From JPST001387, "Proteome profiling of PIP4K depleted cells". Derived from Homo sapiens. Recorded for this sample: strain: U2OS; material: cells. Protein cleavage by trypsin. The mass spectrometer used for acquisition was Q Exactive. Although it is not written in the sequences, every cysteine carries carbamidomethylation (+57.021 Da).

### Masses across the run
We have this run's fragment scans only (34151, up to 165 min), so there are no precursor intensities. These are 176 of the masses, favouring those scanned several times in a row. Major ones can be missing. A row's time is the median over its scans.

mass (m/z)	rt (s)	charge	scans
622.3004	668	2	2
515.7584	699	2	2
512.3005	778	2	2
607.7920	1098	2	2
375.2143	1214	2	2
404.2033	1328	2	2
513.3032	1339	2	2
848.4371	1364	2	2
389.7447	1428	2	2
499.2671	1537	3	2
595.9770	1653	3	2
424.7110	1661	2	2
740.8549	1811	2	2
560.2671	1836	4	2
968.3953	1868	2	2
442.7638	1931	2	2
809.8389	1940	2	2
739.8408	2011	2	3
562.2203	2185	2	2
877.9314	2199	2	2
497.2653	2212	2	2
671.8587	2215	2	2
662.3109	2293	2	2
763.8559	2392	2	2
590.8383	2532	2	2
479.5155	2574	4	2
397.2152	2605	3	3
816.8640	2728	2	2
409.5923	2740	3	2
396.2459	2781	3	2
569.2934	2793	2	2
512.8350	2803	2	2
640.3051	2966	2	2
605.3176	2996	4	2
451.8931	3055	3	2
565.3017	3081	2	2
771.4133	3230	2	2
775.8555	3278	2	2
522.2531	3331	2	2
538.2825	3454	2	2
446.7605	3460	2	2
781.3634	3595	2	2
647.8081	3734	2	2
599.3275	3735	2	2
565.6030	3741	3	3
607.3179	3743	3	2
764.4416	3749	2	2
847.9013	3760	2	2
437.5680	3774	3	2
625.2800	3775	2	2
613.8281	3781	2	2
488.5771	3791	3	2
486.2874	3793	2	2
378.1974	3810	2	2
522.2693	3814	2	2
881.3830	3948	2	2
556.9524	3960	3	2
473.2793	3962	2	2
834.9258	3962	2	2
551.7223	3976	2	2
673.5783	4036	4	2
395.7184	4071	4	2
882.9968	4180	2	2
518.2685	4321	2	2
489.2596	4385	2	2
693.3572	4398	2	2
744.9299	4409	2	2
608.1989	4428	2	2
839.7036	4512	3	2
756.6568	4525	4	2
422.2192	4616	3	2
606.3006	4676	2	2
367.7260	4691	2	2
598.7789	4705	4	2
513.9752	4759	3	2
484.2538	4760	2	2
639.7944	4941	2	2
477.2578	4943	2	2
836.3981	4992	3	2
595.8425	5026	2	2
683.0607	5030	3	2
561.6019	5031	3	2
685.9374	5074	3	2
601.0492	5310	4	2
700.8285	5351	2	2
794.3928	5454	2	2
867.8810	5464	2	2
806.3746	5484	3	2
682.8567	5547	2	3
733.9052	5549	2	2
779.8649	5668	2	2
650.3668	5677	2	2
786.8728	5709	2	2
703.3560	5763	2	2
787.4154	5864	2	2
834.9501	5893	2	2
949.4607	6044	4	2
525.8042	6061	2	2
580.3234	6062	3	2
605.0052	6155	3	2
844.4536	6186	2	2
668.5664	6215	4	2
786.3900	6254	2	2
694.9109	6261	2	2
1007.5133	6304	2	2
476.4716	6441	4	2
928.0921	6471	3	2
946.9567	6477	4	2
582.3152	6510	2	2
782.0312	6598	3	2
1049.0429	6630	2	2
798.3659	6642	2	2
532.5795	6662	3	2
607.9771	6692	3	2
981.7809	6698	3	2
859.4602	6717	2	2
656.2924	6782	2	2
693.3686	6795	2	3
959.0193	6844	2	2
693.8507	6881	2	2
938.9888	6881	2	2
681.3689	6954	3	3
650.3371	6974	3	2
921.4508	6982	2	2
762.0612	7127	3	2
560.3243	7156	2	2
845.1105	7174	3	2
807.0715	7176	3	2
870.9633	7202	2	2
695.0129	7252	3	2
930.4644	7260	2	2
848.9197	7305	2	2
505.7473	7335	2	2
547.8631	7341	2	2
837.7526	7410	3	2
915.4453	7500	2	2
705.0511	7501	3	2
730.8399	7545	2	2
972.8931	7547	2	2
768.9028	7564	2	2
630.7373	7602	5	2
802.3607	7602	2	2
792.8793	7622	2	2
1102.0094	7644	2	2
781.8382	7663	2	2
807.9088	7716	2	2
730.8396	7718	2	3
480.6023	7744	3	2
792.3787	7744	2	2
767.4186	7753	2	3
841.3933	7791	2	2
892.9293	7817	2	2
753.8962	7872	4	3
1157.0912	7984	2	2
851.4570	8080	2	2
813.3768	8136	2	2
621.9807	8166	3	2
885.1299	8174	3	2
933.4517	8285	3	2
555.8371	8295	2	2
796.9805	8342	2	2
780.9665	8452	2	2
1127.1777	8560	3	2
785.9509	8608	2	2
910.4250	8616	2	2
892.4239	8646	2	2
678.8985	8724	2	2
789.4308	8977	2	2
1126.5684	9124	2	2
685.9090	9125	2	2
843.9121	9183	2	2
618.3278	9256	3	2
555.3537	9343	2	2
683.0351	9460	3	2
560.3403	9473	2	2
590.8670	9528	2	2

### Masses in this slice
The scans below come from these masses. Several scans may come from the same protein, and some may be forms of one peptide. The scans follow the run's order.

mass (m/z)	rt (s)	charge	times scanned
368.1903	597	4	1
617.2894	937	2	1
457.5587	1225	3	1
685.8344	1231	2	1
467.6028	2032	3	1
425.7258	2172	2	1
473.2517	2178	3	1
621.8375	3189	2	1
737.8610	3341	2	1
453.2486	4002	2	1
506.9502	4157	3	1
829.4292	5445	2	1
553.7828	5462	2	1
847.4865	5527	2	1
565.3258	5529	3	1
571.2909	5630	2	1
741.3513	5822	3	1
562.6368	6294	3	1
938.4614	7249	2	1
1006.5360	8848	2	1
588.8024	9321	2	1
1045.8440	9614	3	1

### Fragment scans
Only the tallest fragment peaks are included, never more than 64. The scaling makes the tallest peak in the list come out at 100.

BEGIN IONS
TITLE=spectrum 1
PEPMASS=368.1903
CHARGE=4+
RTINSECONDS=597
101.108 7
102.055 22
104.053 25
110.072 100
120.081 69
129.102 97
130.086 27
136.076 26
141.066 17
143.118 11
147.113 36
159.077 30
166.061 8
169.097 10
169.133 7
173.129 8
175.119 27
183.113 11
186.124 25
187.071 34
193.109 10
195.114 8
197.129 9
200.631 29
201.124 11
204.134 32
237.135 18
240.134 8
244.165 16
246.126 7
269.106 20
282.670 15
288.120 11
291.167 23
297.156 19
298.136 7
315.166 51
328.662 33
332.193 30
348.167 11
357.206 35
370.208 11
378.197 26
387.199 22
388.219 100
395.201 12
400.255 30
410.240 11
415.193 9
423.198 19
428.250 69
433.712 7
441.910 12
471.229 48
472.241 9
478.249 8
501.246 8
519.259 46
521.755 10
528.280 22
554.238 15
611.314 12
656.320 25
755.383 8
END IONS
Identified fragments: imm(H) 110.072, y4 388.219, y1-H2O 129.102, b4 428.250, b3 315.166, y9++ 471.229, y5 519.259, y1 147.113, int. GE 187.071, y6++ 328.662, y2 204.134, int. TG 159.077, a4 400.255, y1-NH3 130.086, y7++ 378.197, imm(M) 104.053, y6 656.320, b2 186.124, y3 291.167, imm(E) 102.055, int. HM 269.106, b3-H2O 297.156, int. GEVH 423.198, int. VH 237.135, int. TG-H2O 141.066, int. TGE 288.120, b4-H2O 410.240, y4-H2O 370.208, y10++ 521.755, b2-NH3 169.097, y5-H2O 501.246, y7 755.383, a1 101.108, b3-NH3 298.136, y8-H2O++ 433.712
Peptide: KGEITGEVHMPSGK (99%)

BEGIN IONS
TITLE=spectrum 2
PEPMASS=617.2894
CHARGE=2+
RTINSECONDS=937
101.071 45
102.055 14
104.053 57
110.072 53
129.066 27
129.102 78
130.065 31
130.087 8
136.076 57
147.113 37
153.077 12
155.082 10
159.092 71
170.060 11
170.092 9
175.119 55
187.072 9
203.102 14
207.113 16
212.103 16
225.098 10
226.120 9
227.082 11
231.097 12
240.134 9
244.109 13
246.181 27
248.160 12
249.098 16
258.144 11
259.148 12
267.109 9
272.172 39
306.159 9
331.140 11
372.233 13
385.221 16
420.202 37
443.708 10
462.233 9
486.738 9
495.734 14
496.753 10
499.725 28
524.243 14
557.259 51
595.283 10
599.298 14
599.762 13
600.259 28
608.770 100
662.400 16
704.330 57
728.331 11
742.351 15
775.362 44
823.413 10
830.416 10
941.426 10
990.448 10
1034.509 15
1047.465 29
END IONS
Identified fragments: precursor-NH3++ 608.770, imm(W) 159.092, imm(M) 104.053, y5 704.330, y1 175.119, imm(H) 110.072, y4 557.259, imm(Q) 101.071, y6 775.362, y3 420.202, y9 1047.465, y8++ 495.734, y9++ 524.243, b2 244.109, b3 331.140, y8 990.448, y7-NH3++ 443.708, y2 306.159
Peptide: WGSQAFHNMR (90%)

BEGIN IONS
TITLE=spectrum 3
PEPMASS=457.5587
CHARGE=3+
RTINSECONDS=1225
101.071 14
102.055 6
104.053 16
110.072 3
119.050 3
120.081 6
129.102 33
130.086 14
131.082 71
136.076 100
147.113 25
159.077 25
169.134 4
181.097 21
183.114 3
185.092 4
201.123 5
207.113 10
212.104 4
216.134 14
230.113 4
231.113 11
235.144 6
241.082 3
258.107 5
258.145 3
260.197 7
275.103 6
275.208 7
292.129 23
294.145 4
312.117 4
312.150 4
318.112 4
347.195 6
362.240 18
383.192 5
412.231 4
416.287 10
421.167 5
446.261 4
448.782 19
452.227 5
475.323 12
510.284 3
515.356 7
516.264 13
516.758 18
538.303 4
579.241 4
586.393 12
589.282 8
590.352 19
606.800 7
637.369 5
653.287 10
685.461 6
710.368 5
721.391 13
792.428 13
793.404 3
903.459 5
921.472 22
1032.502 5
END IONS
Identified fragments: imm(Y) 136.076, a2 131.082, y1-H2O 129.102, b2 159.077, y1 147.113, int. YQ 292.129, y8 921.472, y5 590.352, y9-NH3++ 516.758, y3 362.240, imm(M) 104.053, int. SK 216.134, y1-NH3 130.086, imm(Q) 101.071, y6 721.391, y7 792.428, y9-H2O++ 516.264, y4 475.323, y10++ 606.800, y2 275.208, imm(E) 102.055, int. QE 258.107, y8-H2O 903.459, y9-NH3 1032.502, int. IS 201.123, a3 294.145, b5 579.241, int. QE-CO 230.113, int. AMD 318.112, int. IS-H2O 183.114
Peptide: SAYQEAMDISKK (99%)

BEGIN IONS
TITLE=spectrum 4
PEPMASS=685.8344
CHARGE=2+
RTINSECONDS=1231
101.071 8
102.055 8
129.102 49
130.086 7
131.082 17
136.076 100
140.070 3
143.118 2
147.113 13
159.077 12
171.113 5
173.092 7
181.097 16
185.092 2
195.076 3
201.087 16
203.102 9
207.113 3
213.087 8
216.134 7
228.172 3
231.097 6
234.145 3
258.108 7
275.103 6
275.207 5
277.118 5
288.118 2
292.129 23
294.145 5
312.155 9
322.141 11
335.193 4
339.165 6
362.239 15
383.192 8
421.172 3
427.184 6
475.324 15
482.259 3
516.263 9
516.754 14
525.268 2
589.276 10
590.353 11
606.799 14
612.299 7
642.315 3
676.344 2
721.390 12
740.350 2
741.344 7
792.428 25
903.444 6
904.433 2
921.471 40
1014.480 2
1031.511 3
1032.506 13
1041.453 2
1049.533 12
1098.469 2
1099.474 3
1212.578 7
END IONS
The same neutral mass as scan 3, in a different charge state and at about the same time. The peaks in common include scan 3's y2, y3, y4, y5, y6, y7, y8 and y10++.
Identified fragments: imm(Y) 136.076, y1-H2O 129.102, y8 921.471, y7 792.428, int. YQ 292.129, a2 131.082, int. EA 201.087, y3 362.239, y4 475.324, y9-NH3++ 516.754, y10++ 606.799, y9-NH3 1032.506, y1 147.113, y6 721.390, y9 1049.533, b2 159.077, b3 322.141, y5 590.353, y9-H2O++ 516.263, imm(E) 102.055, imm(Q) 101.071, y1-NH3 130.086, y10 1212.578, int. SK 216.134, int. QE 258.108, int. EA-CO 173.092, a3 294.145, y2 275.207, y9-H2O 1031.511, y11++ 642.315, int. YQE 421.172, y8-NH3 904.433, y9++ 525.268
Peptide: SAYQEAMDISKK (99%)

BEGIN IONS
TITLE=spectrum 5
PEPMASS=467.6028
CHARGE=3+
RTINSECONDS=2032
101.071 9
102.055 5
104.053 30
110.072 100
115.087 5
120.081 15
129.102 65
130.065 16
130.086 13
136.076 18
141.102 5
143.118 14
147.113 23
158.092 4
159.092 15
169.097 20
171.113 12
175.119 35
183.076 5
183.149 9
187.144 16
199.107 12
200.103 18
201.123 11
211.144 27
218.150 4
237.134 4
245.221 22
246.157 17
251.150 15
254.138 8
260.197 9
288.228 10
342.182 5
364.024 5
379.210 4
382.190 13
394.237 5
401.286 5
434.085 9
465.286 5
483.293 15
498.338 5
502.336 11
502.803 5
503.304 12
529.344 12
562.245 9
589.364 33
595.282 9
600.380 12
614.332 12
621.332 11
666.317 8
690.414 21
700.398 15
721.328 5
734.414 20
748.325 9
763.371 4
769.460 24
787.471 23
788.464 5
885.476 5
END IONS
Identified fragments: y1 175.119, y5 589.364, imm(M) 104.053, y7-H2O 769.460, y7 787.471, y6 690.414, b5 483.293, b6 614.332, y4 502.336, y7++ 394.237, b5-H2O 465.286, int. PLM 342.182, y3 401.286, y1-NH3 158.092
Peptide: GSKPLMPTSTILR (99%)

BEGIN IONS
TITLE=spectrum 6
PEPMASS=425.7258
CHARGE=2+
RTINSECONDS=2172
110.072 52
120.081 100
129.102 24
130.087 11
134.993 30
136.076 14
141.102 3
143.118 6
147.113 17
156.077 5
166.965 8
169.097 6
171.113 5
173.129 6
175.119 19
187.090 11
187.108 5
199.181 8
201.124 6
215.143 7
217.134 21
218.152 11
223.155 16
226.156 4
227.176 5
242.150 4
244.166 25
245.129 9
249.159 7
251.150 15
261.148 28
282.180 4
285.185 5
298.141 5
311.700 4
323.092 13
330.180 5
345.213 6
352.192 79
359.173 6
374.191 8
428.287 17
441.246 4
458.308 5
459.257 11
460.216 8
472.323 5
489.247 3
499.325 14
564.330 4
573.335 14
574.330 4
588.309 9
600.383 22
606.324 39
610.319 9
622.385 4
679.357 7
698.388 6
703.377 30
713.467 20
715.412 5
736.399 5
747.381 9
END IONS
Identified fragments: imm(F) 120.081, y6++ 352.192, y5 606.324, y6 703.377, y2 244.166, y1-H2O 129.102, a2 217.134, y1 147.113, y1-NH3 130.087, y4 459.257, b2 245.129, y5-H2O 588.309, int. PFNT 460.216, b3-H2O 374.191, y3 345.213, int. PFN 359.173, y2-H2O 226.156, y4-H2O 441.246
Peptide: FPFNTPK (99%)

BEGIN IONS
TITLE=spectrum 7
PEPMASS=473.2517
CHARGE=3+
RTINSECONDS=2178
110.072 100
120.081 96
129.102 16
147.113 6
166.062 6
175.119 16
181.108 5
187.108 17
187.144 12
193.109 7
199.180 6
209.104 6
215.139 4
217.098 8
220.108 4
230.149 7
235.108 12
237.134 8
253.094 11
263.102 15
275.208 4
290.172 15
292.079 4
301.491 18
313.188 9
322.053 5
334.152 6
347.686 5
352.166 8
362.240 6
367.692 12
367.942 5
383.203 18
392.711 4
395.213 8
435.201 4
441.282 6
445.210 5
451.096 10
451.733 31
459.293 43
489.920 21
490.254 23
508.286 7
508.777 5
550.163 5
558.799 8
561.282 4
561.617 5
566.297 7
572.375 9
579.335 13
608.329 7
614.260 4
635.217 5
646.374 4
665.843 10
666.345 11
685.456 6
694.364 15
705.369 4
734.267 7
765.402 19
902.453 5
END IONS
Identified fragments: imm(F) 120.081, y7 765.402, y7++ 383.203, y1 175.119, y6 694.364, b4 441.282, y6++ 347.686
Peptide: KAIQDPAFSDGIR (85%)

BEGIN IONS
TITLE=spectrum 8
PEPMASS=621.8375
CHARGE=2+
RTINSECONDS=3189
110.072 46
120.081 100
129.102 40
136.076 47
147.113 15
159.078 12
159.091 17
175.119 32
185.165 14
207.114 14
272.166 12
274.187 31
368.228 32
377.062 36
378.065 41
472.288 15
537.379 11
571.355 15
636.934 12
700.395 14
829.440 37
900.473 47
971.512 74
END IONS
Identified fragments: b10 971.512, y8 900.473, y7 829.440, y1 175.119, y3-NH3 368.228, y5 571.355, y4 472.288, y6 700.395, b3 272.166, b2 159.078
Peptide: TGIAAEEVSLPR (99%)

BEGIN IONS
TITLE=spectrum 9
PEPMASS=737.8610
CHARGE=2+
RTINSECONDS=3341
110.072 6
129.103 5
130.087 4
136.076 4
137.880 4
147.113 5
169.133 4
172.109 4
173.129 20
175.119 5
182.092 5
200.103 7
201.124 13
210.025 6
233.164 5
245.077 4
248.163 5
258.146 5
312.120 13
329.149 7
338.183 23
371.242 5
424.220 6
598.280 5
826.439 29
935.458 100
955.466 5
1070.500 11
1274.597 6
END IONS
Identified fragments: y7 826.439, a2 173.129, b2 201.124, y9 1070.500, y11 1274.597, y1 175.119, y8 955.466, y3 371.242, b3 258.146
Peptide: SLGFDEPTEQPVR (99%)

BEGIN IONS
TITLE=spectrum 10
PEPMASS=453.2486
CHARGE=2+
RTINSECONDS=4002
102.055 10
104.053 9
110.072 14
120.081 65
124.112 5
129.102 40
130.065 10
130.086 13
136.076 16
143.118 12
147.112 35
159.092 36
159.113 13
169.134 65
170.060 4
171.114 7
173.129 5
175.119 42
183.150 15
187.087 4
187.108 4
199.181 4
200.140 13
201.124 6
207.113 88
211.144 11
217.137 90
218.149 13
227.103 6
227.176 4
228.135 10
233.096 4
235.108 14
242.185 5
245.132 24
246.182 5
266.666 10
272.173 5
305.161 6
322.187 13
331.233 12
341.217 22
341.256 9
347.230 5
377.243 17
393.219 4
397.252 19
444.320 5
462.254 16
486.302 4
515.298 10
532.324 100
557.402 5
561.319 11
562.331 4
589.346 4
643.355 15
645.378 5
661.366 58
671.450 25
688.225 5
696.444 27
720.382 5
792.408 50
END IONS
Identified fragments: y4 532.324, a2 217.137, imm(F) 120.081, y5 661.366, y6 792.408, y1 175.119, b2 245.132, int. PL-CO 183.150, y5-H2O 643.355, y2 322.187, int. PL 211.144, y4-NH3 515.298, imm(E) 102.055, y4++ 266.666, imm(M) 104.053, int. EP 227.103, y2-NH3 305.161
Peptide: IMEPLFR (99%)

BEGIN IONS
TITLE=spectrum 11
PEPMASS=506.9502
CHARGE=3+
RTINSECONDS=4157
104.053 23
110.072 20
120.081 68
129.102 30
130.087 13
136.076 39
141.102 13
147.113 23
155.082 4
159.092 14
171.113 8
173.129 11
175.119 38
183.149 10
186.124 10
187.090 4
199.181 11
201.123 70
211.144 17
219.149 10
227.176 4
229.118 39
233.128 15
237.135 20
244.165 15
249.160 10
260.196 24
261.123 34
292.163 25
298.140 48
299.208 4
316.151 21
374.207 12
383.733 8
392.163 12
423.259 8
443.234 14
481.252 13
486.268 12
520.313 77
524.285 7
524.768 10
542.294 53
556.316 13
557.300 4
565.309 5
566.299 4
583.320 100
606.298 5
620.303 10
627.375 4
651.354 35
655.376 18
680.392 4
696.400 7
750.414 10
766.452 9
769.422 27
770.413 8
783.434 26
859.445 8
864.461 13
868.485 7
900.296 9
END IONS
Identified fragments: y4 520.313, b6 542.294, imm(Y) 136.076, y5 651.354, y1-H2O 129.102, b8 769.422, y2 260.196, imm(M) 104.053, y1 147.113, b7 655.376, y7 864.461, y1-NH3 130.087, b3-H2O++ 141.102, int. PYI 374.207, int. MPY 392.163, y6 750.414, y3 423.259, b9 868.485, b6-H2O 524.285, b3 299.208
Peptide: KAVDAGLNVMPYIK (99%)

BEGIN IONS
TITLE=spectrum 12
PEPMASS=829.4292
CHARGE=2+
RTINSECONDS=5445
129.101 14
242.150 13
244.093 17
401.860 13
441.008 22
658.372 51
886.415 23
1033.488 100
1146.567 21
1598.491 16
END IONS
Identified fragments: y8 1033.488, y7 886.415, int. NE 244.093, y1-H2O 129.101
Peptide: KTLNPAFNETFTFK (60%)

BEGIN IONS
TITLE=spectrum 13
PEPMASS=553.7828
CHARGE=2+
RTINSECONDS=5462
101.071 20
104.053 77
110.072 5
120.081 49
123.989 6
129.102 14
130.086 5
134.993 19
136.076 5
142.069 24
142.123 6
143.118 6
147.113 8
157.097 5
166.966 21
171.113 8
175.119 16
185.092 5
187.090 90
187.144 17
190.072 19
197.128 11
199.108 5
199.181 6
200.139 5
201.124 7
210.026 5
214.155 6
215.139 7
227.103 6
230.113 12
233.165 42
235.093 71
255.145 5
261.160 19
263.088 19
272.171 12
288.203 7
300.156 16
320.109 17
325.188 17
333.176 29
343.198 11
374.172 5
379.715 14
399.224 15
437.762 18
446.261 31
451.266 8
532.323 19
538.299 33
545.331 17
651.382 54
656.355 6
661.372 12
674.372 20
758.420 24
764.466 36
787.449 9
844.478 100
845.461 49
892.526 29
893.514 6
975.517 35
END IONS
Identified fragments: y8 844.478, imm(M) 104.053, a2 235.093, y9 975.517, y4 446.261, y3 333.176, y6 674.372, b2 263.088, b3 320.109, y5 545.331, int. GLE 300.156, int. GLEV 399.224, y1-H2O 129.102, y7 787.449, y1 147.113, y6-H2O 656.355, y1-NH3 130.086
Peptide: MMGLEVLGEK (99%)

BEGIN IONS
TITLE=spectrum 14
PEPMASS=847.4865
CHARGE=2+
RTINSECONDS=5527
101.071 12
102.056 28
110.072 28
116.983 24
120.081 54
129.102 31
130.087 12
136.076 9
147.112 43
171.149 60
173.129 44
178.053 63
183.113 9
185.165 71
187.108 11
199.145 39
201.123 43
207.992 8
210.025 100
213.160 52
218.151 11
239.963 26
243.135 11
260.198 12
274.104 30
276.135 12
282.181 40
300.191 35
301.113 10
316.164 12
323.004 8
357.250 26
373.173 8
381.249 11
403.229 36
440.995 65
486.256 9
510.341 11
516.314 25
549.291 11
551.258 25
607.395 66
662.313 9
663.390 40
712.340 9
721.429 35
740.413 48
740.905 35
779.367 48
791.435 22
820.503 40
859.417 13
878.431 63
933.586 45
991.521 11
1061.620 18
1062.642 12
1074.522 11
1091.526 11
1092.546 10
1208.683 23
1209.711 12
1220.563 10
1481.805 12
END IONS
Identified fragments: a2 185.165, y5 607.395, imm(F) 120.081, b2 213.160, y8 933.586, y1 147.112, y7 820.503, b3-H2O 282.181, y6 721.429, b3 300.191, y1-H2O 129.102, int. SGE 274.104, imm(H) 110.072, imm(E) 102.056, y1-NH3 130.087, y13 1481.805, imm(Q) 101.071, y2 260.198, y4 510.341, b5 486.256
Peptide: VLSGEFQIVNPHLLK (99%)

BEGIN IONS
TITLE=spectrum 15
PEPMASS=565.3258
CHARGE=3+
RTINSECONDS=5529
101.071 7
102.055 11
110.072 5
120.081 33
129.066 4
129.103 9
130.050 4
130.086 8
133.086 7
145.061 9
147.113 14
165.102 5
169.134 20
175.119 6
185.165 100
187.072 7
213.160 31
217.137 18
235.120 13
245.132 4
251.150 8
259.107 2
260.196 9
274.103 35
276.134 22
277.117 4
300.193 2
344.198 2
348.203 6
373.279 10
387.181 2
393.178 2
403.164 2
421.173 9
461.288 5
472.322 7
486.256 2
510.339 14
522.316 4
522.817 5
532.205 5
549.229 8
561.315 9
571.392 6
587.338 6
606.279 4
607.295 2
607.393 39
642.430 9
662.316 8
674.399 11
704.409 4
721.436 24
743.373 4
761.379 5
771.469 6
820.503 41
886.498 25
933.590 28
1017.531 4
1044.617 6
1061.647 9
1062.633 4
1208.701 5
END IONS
Same neutral mass as scan 14, at another charge and at about the same time. The peaks in common include scan 14's b5, y1, y2, y4, y5, y6, y7 and y8.
Identified fragments: a2 185.165, y7 820.503, y5 607.393, int. SGE 274.103, imm(F) 120.081, b2 213.160, y8 933.590, y6 721.436, int. FQ 276.134, y1 147.113, y4 510.339, int. PH 235.120, imm(E) 102.055, y3 373.279, int. SG 145.061, y2 260.196, int. SGEF 421.173, y9 1061.647, y1-H2O 129.103, y1-NH3 130.086, int. HL 251.150, imm(Q) 101.071, int. GE 187.072, y9-NH3 1044.617, int. PHL 348.203, imm(H) 110.072, b7 761.379, int. PHLL 461.288, y9-NH3++ 522.817, y6-NH3 704.409, b7-H2O 743.373, int. EF 277.117, b3 300.193, int. EF-H2O 259.107, b5 486.256
Peptide: VLSGEFQIVNPHLLK (99%)
Looks chimeric with: LMDEAVLALR (2+, m/z 565.82): y1 175.119, b2 245.132, y4 472.322, y5 571.392, y6 642.430, y7 771.469, y8 886.498

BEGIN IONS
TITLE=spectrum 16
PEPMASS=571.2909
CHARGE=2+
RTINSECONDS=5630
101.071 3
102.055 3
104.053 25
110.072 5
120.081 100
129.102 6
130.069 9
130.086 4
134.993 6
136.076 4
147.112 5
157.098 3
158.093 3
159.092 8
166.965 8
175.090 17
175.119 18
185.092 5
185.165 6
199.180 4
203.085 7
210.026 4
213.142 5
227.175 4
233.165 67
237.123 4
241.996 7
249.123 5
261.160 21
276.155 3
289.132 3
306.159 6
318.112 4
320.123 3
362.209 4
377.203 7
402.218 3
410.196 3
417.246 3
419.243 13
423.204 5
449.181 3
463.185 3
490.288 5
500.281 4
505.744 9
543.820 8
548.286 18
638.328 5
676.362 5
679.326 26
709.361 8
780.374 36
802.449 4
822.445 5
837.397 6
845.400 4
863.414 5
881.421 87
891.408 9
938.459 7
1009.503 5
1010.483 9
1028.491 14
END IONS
Identified fragments: imm(F) 120.081, y7 881.421, a2 233.165, y6 780.374, y5 679.326, imm(M) 104.053, b2 261.160, y4 548.286, y1 175.119, y8 1028.491, y3 419.243, y8-H2O 1010.483, y8-H2O++ 505.744, y2 306.159, y7-H2O 863.414, int. FT 249.123, b3 362.209, imm(E) 102.055, int. TTME 463.185, y2-NH3 289.132, y3-NH3 402.218, y1-NH3 158.093
Peptide: LFTTMELMR (99%)

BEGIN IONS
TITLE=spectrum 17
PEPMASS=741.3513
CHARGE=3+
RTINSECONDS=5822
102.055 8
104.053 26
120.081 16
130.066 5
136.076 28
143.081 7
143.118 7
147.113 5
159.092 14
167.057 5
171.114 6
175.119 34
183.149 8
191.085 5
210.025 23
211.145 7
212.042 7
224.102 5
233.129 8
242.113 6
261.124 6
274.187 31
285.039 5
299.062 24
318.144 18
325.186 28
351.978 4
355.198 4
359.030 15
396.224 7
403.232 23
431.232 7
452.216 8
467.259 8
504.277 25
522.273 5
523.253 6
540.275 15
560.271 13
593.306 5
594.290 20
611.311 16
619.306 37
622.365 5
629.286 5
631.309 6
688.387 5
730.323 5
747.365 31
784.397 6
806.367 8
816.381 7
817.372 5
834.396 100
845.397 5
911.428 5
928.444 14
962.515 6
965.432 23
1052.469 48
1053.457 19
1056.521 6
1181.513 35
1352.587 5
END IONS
Identified fragments: y7 834.396, y9 1052.469, y5 619.306, y10 1181.513, y1 175.119, y2 274.187, y6 747.365, int. PLN 325.186, imm(Y) 136.076, imm(M) 104.053, y4 504.277, y8 965.432, y3 403.232, b7-NH3 594.290, int. PYG 318.144, b7 611.311, b6 540.275, b10 928.444, int. PYGIE 560.271, imm(E) 102.055, int. PY-CO 233.129, int. PL-CO 183.149, int. PLNAA 467.259, b5-NH3 452.216, y14++ 806.367, y7-H2O 816.381, int. PLNA 396.224, int. GI-CO 143.118, int. PL 211.145, int. PYGI 431.232, int. AA 143.081, b6-NH3 523.253, int. GI 171.114, int. PY 261.124, b3 242.113, b7-H2O 593.306, y7-NH3 817.372, b10-NH3 911.428, b6-H2O 522.273, b3-H2O 224.102, b4 355.198
Peptide: GSPLNAAPYGIESMSQDTEVR (99%)

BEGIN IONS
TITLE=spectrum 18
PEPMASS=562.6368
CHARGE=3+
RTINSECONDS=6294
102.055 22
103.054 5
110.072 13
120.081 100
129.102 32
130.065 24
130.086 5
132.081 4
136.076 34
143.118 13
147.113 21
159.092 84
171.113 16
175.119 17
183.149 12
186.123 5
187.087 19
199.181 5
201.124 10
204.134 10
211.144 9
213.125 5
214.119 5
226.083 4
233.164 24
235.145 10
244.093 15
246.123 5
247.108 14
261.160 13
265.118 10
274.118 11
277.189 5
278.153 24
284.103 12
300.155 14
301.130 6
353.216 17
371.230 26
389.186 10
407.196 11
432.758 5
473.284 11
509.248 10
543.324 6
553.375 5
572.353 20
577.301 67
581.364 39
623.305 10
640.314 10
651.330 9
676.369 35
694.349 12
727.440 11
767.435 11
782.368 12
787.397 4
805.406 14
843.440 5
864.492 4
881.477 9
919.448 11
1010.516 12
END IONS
Identified fragments: imm(W) 159.092, y5 577.301, b5 581.364, y6 676.369, y1-H2O 129.102, b3 371.230, y2 278.153, imm(E) 102.055, y1 147.113, b3-H2O 353.216, y7 805.406, int. GLE 300.155, b8 1010.516, y8 919.448, y3 407.196, b6 767.435, y3-H2O 389.186, b7 881.477, y1-NH3 130.086, y7-H2O 787.397
Peptide: KLEPIWNEVGLEMK (99%)

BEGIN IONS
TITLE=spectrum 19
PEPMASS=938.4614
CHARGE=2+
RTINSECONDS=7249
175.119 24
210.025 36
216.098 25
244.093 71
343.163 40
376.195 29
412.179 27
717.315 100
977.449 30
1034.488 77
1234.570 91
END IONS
Identified fragments: y7 717.315, y12 1234.570, y10 1034.488, b2 244.093, b3 343.163, y4 376.195, b4-H2O 412.179, a2 216.098, y1 175.119
Peptide: NEVSLVAEGFLPEDGSGR (90%)

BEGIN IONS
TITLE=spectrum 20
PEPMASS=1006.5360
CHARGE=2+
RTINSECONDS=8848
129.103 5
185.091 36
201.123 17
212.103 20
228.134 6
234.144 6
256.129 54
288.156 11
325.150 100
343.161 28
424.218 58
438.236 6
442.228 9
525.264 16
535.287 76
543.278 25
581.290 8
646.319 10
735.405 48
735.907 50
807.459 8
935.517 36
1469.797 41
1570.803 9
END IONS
Identified fragments: b4-H2O 325.150, y5 535.287, b5-H2O 424.218, b3 256.129, y14++ isotope 735.907, y14++ 735.405, y14 1469.797, b2 185.091, b4 343.161, b6 543.278, int. VT 201.123, b6-H2O 525.264, int. SVT 288.156, y6-NH3 646.319, b5 442.228, int. PPGSLE 581.290, a3 228.134, y4 438.236, y2 234.144, y1-H2O 129.103
Peptide: (+42.01)-AAASVTPPGSLELLQPGFSK (90%)

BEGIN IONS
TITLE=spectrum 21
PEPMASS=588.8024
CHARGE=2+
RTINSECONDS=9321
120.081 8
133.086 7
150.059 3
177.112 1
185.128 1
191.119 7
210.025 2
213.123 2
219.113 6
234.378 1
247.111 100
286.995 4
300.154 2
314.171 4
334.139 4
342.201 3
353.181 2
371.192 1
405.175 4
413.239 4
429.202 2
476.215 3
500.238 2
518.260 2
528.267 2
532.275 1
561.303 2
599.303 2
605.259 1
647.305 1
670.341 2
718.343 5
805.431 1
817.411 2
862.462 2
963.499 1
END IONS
Identified fragments: y2 247.111, imm(F) 120.081, a2 191.119, b2 219.113, b7 718.343, b4 405.175, int. ALE 314.171, int. ALEV 413.239, int. FAD 334.139, b5 476.215, y1 150.059, int. LEV 342.201, int. DAL 300.154, b8 817.411, int. DALE 429.202, int. AL 185.128, int. ADAL 371.192
Peptide: AFADALEVIPM (98%)

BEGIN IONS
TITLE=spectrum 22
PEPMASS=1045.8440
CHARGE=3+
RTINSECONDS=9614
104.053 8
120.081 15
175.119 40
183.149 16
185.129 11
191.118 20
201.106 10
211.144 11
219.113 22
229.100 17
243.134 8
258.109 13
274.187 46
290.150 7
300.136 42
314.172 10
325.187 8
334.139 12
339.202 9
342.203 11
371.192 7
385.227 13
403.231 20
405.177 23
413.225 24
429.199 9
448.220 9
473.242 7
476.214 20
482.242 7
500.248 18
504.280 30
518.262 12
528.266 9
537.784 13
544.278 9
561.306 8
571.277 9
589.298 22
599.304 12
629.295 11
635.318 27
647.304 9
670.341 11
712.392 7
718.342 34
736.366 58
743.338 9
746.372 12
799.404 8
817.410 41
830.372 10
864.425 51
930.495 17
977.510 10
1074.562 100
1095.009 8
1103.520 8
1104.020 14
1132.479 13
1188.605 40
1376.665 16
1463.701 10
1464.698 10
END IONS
Relative to scan 21, this peptide measures about 1958.92 Da heavier. Shared peaks include that scan's b2, b4, b5, b7 and b8.
Identified fragments: y9 1074.562, y6 736.366, y7 864.425, y2 274.187, int. PMA 300.136, b8 817.410, y1 175.119, y10 1188.605, b7 718.342, y4 504.280, y5 635.318, int. IPMA 413.225, b4 405.177, b2 219.113, b6 589.298, a2 191.118, b5 476.214, y3 403.231, int. PM 229.100, b9 930.495, int. IP-CO 183.149, y12 1376.665, imm(F) 120.081, y20++ isotope 1104.020, int. ADA 258.109, y9++ 537.784, int. FAD 334.139, int. IP 211.144, int. AL 185.129, int. LEV 342.203, int. PMALSE 629.295, int. PM-CO 201.106, y8 977.510, y13 isotope 1464.698, y13 1463.701, int. ALE 314.172, int. DALE 429.199, int. PIQ 339.202, a5 448.220, int. LE 243.134, int. NPI 325.187, a6 561.306, y20++ 1103.520, b8-H2O 799.404, imm(M) 104.053, y20-NH3++ 1095.009, b3 290.150, int. ADAL 371.192
Peptide: AFADALEVIPMALSENSGMNPIQTMTEVR (99%)

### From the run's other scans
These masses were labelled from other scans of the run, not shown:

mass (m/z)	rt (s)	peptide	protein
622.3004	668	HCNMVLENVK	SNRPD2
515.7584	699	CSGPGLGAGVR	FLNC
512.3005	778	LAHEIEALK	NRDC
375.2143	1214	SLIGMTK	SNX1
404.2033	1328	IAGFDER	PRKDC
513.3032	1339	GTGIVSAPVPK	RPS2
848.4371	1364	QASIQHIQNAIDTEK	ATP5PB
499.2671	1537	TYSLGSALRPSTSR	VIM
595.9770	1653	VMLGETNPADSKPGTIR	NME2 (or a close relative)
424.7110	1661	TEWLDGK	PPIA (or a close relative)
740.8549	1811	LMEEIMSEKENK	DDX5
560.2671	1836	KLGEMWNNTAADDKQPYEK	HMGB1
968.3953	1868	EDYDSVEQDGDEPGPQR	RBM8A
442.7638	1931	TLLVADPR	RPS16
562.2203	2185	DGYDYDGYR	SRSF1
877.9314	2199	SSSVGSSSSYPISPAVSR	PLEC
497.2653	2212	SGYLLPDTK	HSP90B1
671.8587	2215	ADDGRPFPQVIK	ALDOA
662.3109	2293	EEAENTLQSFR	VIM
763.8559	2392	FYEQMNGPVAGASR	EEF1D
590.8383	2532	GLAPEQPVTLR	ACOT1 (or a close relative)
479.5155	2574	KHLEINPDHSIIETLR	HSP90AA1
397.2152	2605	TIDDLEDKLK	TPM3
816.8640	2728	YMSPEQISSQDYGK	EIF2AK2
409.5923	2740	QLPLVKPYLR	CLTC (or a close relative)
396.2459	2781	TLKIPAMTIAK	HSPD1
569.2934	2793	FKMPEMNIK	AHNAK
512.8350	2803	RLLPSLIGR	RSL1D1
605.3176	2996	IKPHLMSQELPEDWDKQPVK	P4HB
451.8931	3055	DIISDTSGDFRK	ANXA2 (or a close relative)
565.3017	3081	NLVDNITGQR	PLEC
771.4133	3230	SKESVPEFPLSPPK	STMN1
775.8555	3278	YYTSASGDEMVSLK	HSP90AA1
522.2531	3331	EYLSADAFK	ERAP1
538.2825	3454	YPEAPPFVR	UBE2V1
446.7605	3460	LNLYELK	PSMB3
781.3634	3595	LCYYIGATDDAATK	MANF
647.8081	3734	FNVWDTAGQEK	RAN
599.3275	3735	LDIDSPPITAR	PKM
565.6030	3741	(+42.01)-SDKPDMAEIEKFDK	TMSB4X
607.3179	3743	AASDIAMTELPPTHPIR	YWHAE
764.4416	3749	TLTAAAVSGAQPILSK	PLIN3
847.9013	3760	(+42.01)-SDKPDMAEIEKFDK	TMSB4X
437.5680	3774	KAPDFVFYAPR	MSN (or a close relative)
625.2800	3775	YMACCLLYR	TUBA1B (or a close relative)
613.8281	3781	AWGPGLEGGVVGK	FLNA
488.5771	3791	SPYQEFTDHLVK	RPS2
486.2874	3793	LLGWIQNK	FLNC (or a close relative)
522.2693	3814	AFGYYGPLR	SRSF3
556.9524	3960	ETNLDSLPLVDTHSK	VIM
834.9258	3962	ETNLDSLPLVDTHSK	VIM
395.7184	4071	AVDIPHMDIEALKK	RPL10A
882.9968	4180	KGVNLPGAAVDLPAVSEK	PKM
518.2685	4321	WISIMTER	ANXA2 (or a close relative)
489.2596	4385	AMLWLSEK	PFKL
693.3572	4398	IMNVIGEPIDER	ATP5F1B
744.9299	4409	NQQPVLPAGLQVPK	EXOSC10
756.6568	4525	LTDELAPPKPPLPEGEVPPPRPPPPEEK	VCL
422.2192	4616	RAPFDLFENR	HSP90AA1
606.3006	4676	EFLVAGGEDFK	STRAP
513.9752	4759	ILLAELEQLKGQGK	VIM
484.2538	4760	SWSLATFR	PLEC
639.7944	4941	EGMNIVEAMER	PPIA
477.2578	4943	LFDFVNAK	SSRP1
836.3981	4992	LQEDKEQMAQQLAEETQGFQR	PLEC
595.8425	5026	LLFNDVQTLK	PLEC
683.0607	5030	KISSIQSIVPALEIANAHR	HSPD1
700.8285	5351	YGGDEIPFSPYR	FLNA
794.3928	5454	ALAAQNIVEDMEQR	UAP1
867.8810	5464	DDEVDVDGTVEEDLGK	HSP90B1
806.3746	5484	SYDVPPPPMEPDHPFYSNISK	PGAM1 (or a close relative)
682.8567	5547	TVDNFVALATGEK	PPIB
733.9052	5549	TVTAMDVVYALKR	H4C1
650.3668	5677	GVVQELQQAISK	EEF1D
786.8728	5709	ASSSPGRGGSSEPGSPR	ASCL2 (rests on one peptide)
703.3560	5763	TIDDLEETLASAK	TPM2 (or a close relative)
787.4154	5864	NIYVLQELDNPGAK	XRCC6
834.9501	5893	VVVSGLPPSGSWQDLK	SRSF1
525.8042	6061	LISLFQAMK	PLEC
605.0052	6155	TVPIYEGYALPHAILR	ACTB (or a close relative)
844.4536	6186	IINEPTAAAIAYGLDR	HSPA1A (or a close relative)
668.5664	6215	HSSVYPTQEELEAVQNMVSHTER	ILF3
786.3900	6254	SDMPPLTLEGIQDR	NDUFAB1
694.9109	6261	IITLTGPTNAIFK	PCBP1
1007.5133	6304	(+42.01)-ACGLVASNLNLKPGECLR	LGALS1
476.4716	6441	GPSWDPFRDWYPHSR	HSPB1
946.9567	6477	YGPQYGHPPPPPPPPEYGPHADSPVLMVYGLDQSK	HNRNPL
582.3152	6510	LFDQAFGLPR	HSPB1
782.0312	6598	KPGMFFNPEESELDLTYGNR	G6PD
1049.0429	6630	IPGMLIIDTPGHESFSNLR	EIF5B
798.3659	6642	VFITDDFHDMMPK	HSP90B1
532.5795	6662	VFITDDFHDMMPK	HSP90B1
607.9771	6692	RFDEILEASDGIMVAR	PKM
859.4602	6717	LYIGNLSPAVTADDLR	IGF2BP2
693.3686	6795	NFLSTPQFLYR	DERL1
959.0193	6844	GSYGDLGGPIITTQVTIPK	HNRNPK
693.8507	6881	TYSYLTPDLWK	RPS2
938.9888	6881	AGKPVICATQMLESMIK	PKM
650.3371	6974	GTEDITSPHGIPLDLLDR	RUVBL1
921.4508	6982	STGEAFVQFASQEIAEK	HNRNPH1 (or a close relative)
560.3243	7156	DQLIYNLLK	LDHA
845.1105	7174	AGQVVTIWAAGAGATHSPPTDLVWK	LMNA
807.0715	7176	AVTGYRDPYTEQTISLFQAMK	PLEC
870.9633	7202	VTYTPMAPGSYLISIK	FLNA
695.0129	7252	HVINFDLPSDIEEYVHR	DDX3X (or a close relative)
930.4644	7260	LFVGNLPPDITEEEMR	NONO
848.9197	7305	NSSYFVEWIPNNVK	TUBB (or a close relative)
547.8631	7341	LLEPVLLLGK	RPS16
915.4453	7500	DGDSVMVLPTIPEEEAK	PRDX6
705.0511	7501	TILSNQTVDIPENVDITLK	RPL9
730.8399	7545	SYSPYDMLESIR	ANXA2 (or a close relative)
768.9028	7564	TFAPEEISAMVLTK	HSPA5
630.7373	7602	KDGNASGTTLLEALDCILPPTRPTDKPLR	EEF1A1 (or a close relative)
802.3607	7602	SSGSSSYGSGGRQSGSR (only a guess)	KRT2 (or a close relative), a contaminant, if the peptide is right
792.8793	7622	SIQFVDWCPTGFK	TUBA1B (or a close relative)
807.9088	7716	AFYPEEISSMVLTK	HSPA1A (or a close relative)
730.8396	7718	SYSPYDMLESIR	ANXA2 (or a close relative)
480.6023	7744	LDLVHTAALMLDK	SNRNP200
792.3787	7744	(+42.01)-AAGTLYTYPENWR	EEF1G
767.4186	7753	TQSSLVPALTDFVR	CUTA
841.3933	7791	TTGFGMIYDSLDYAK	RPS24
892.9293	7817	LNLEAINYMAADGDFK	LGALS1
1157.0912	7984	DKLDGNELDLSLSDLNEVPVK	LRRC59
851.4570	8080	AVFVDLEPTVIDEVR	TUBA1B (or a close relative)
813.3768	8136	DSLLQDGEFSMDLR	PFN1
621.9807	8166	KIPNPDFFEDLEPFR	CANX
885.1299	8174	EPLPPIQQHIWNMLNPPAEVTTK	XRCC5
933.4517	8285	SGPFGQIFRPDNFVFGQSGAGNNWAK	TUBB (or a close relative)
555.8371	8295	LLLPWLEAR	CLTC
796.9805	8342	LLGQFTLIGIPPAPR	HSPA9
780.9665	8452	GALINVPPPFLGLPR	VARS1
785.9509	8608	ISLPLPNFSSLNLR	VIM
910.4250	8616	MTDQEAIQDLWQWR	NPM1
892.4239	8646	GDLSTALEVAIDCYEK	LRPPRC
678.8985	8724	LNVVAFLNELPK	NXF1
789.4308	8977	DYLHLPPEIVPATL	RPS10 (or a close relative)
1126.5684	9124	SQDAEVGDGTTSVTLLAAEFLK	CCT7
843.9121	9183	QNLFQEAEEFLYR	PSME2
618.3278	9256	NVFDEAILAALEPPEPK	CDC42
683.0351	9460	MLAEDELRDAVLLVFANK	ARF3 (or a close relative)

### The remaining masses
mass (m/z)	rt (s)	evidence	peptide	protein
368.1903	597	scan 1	KGEITGEVHMPSGK	FLNB
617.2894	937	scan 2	WGSQAFHNMR	ACO1
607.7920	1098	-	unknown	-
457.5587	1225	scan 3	SAYQEAMDISKK	SFN
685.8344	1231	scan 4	SAYQEAMDISKK	SFN
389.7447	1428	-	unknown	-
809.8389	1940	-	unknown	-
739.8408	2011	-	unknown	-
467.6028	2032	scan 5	GSKPLMPTSTILR	HUWE1
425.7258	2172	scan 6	FPFNTPK	ASNS
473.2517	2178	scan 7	KAIQDPAFSDGIR	HUWE1
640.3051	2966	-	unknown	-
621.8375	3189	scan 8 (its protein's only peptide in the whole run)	TGIAAEEVSLPR	IRS1 (rests on one peptide)
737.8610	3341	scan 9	SLGFDEPTEQPVR	JPT1
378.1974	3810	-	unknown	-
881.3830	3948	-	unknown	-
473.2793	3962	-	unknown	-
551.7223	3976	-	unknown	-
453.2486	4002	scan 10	IMEPLFR	PPP2R5C
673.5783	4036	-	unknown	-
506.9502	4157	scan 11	KAVDAGLNVMPYIK	ACO1
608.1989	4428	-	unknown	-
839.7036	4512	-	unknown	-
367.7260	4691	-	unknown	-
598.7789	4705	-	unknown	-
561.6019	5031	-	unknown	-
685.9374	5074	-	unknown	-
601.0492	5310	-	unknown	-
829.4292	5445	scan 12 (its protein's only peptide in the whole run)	KTLNPAFNETFTFK (uncertain)	SYT2, if the peptide is right (rests on one peptide)
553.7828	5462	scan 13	MMGLEVLGEK	NSUN2
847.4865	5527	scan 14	VLSGEFQIVNPHLLK	RRM1
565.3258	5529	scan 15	VLSGEFQIVNPHLLK	RRM1
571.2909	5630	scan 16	LFTTMELMR	PSMD12
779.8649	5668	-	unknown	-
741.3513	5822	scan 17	GSPLNAAPYGIESMSQDTEVR	PTPN1
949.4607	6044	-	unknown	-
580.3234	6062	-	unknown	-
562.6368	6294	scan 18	KLEPIWNEVGLEMK	TMX3
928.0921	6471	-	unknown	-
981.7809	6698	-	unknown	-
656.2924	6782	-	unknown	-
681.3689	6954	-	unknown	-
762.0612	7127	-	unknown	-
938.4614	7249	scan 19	NEVSLVAEGFLPEDGSGR	ELP1
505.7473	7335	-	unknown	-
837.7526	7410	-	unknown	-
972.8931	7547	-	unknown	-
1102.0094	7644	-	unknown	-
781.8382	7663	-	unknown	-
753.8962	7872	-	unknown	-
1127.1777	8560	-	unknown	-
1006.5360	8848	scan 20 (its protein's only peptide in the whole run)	(+42.01)-AAASVTPPGSLELLQPGFSK	TRAF2 (rests on one peptide)
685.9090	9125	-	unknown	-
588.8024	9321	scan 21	AFADALEVIPM	CCT5
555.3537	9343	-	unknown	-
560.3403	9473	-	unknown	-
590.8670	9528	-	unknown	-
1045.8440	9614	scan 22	AFADALEVIPMALSENSGMNPIQTMTEVR	CCT5

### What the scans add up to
- Scans 2 and 11: 2 peptides of Cytoplasmic aconitate hydratase (ACO1, P21399). These scans cover residues 159-168 and 455-468 of its 889 residues.
- Scans 5 and 7: 2 peptides of E3 ubiquitin-protein ligase HUWE1 (HUWE1, Q7Z6Z7). These scans cover residues 517-529 and 2061-2073 of its 4374 residues.
- Scans 21 and 22: 2 peptides of T-complex protein 1 subunit epsilon (CCT5, P48643). These scans cover residues 450-478 of its 541 residues.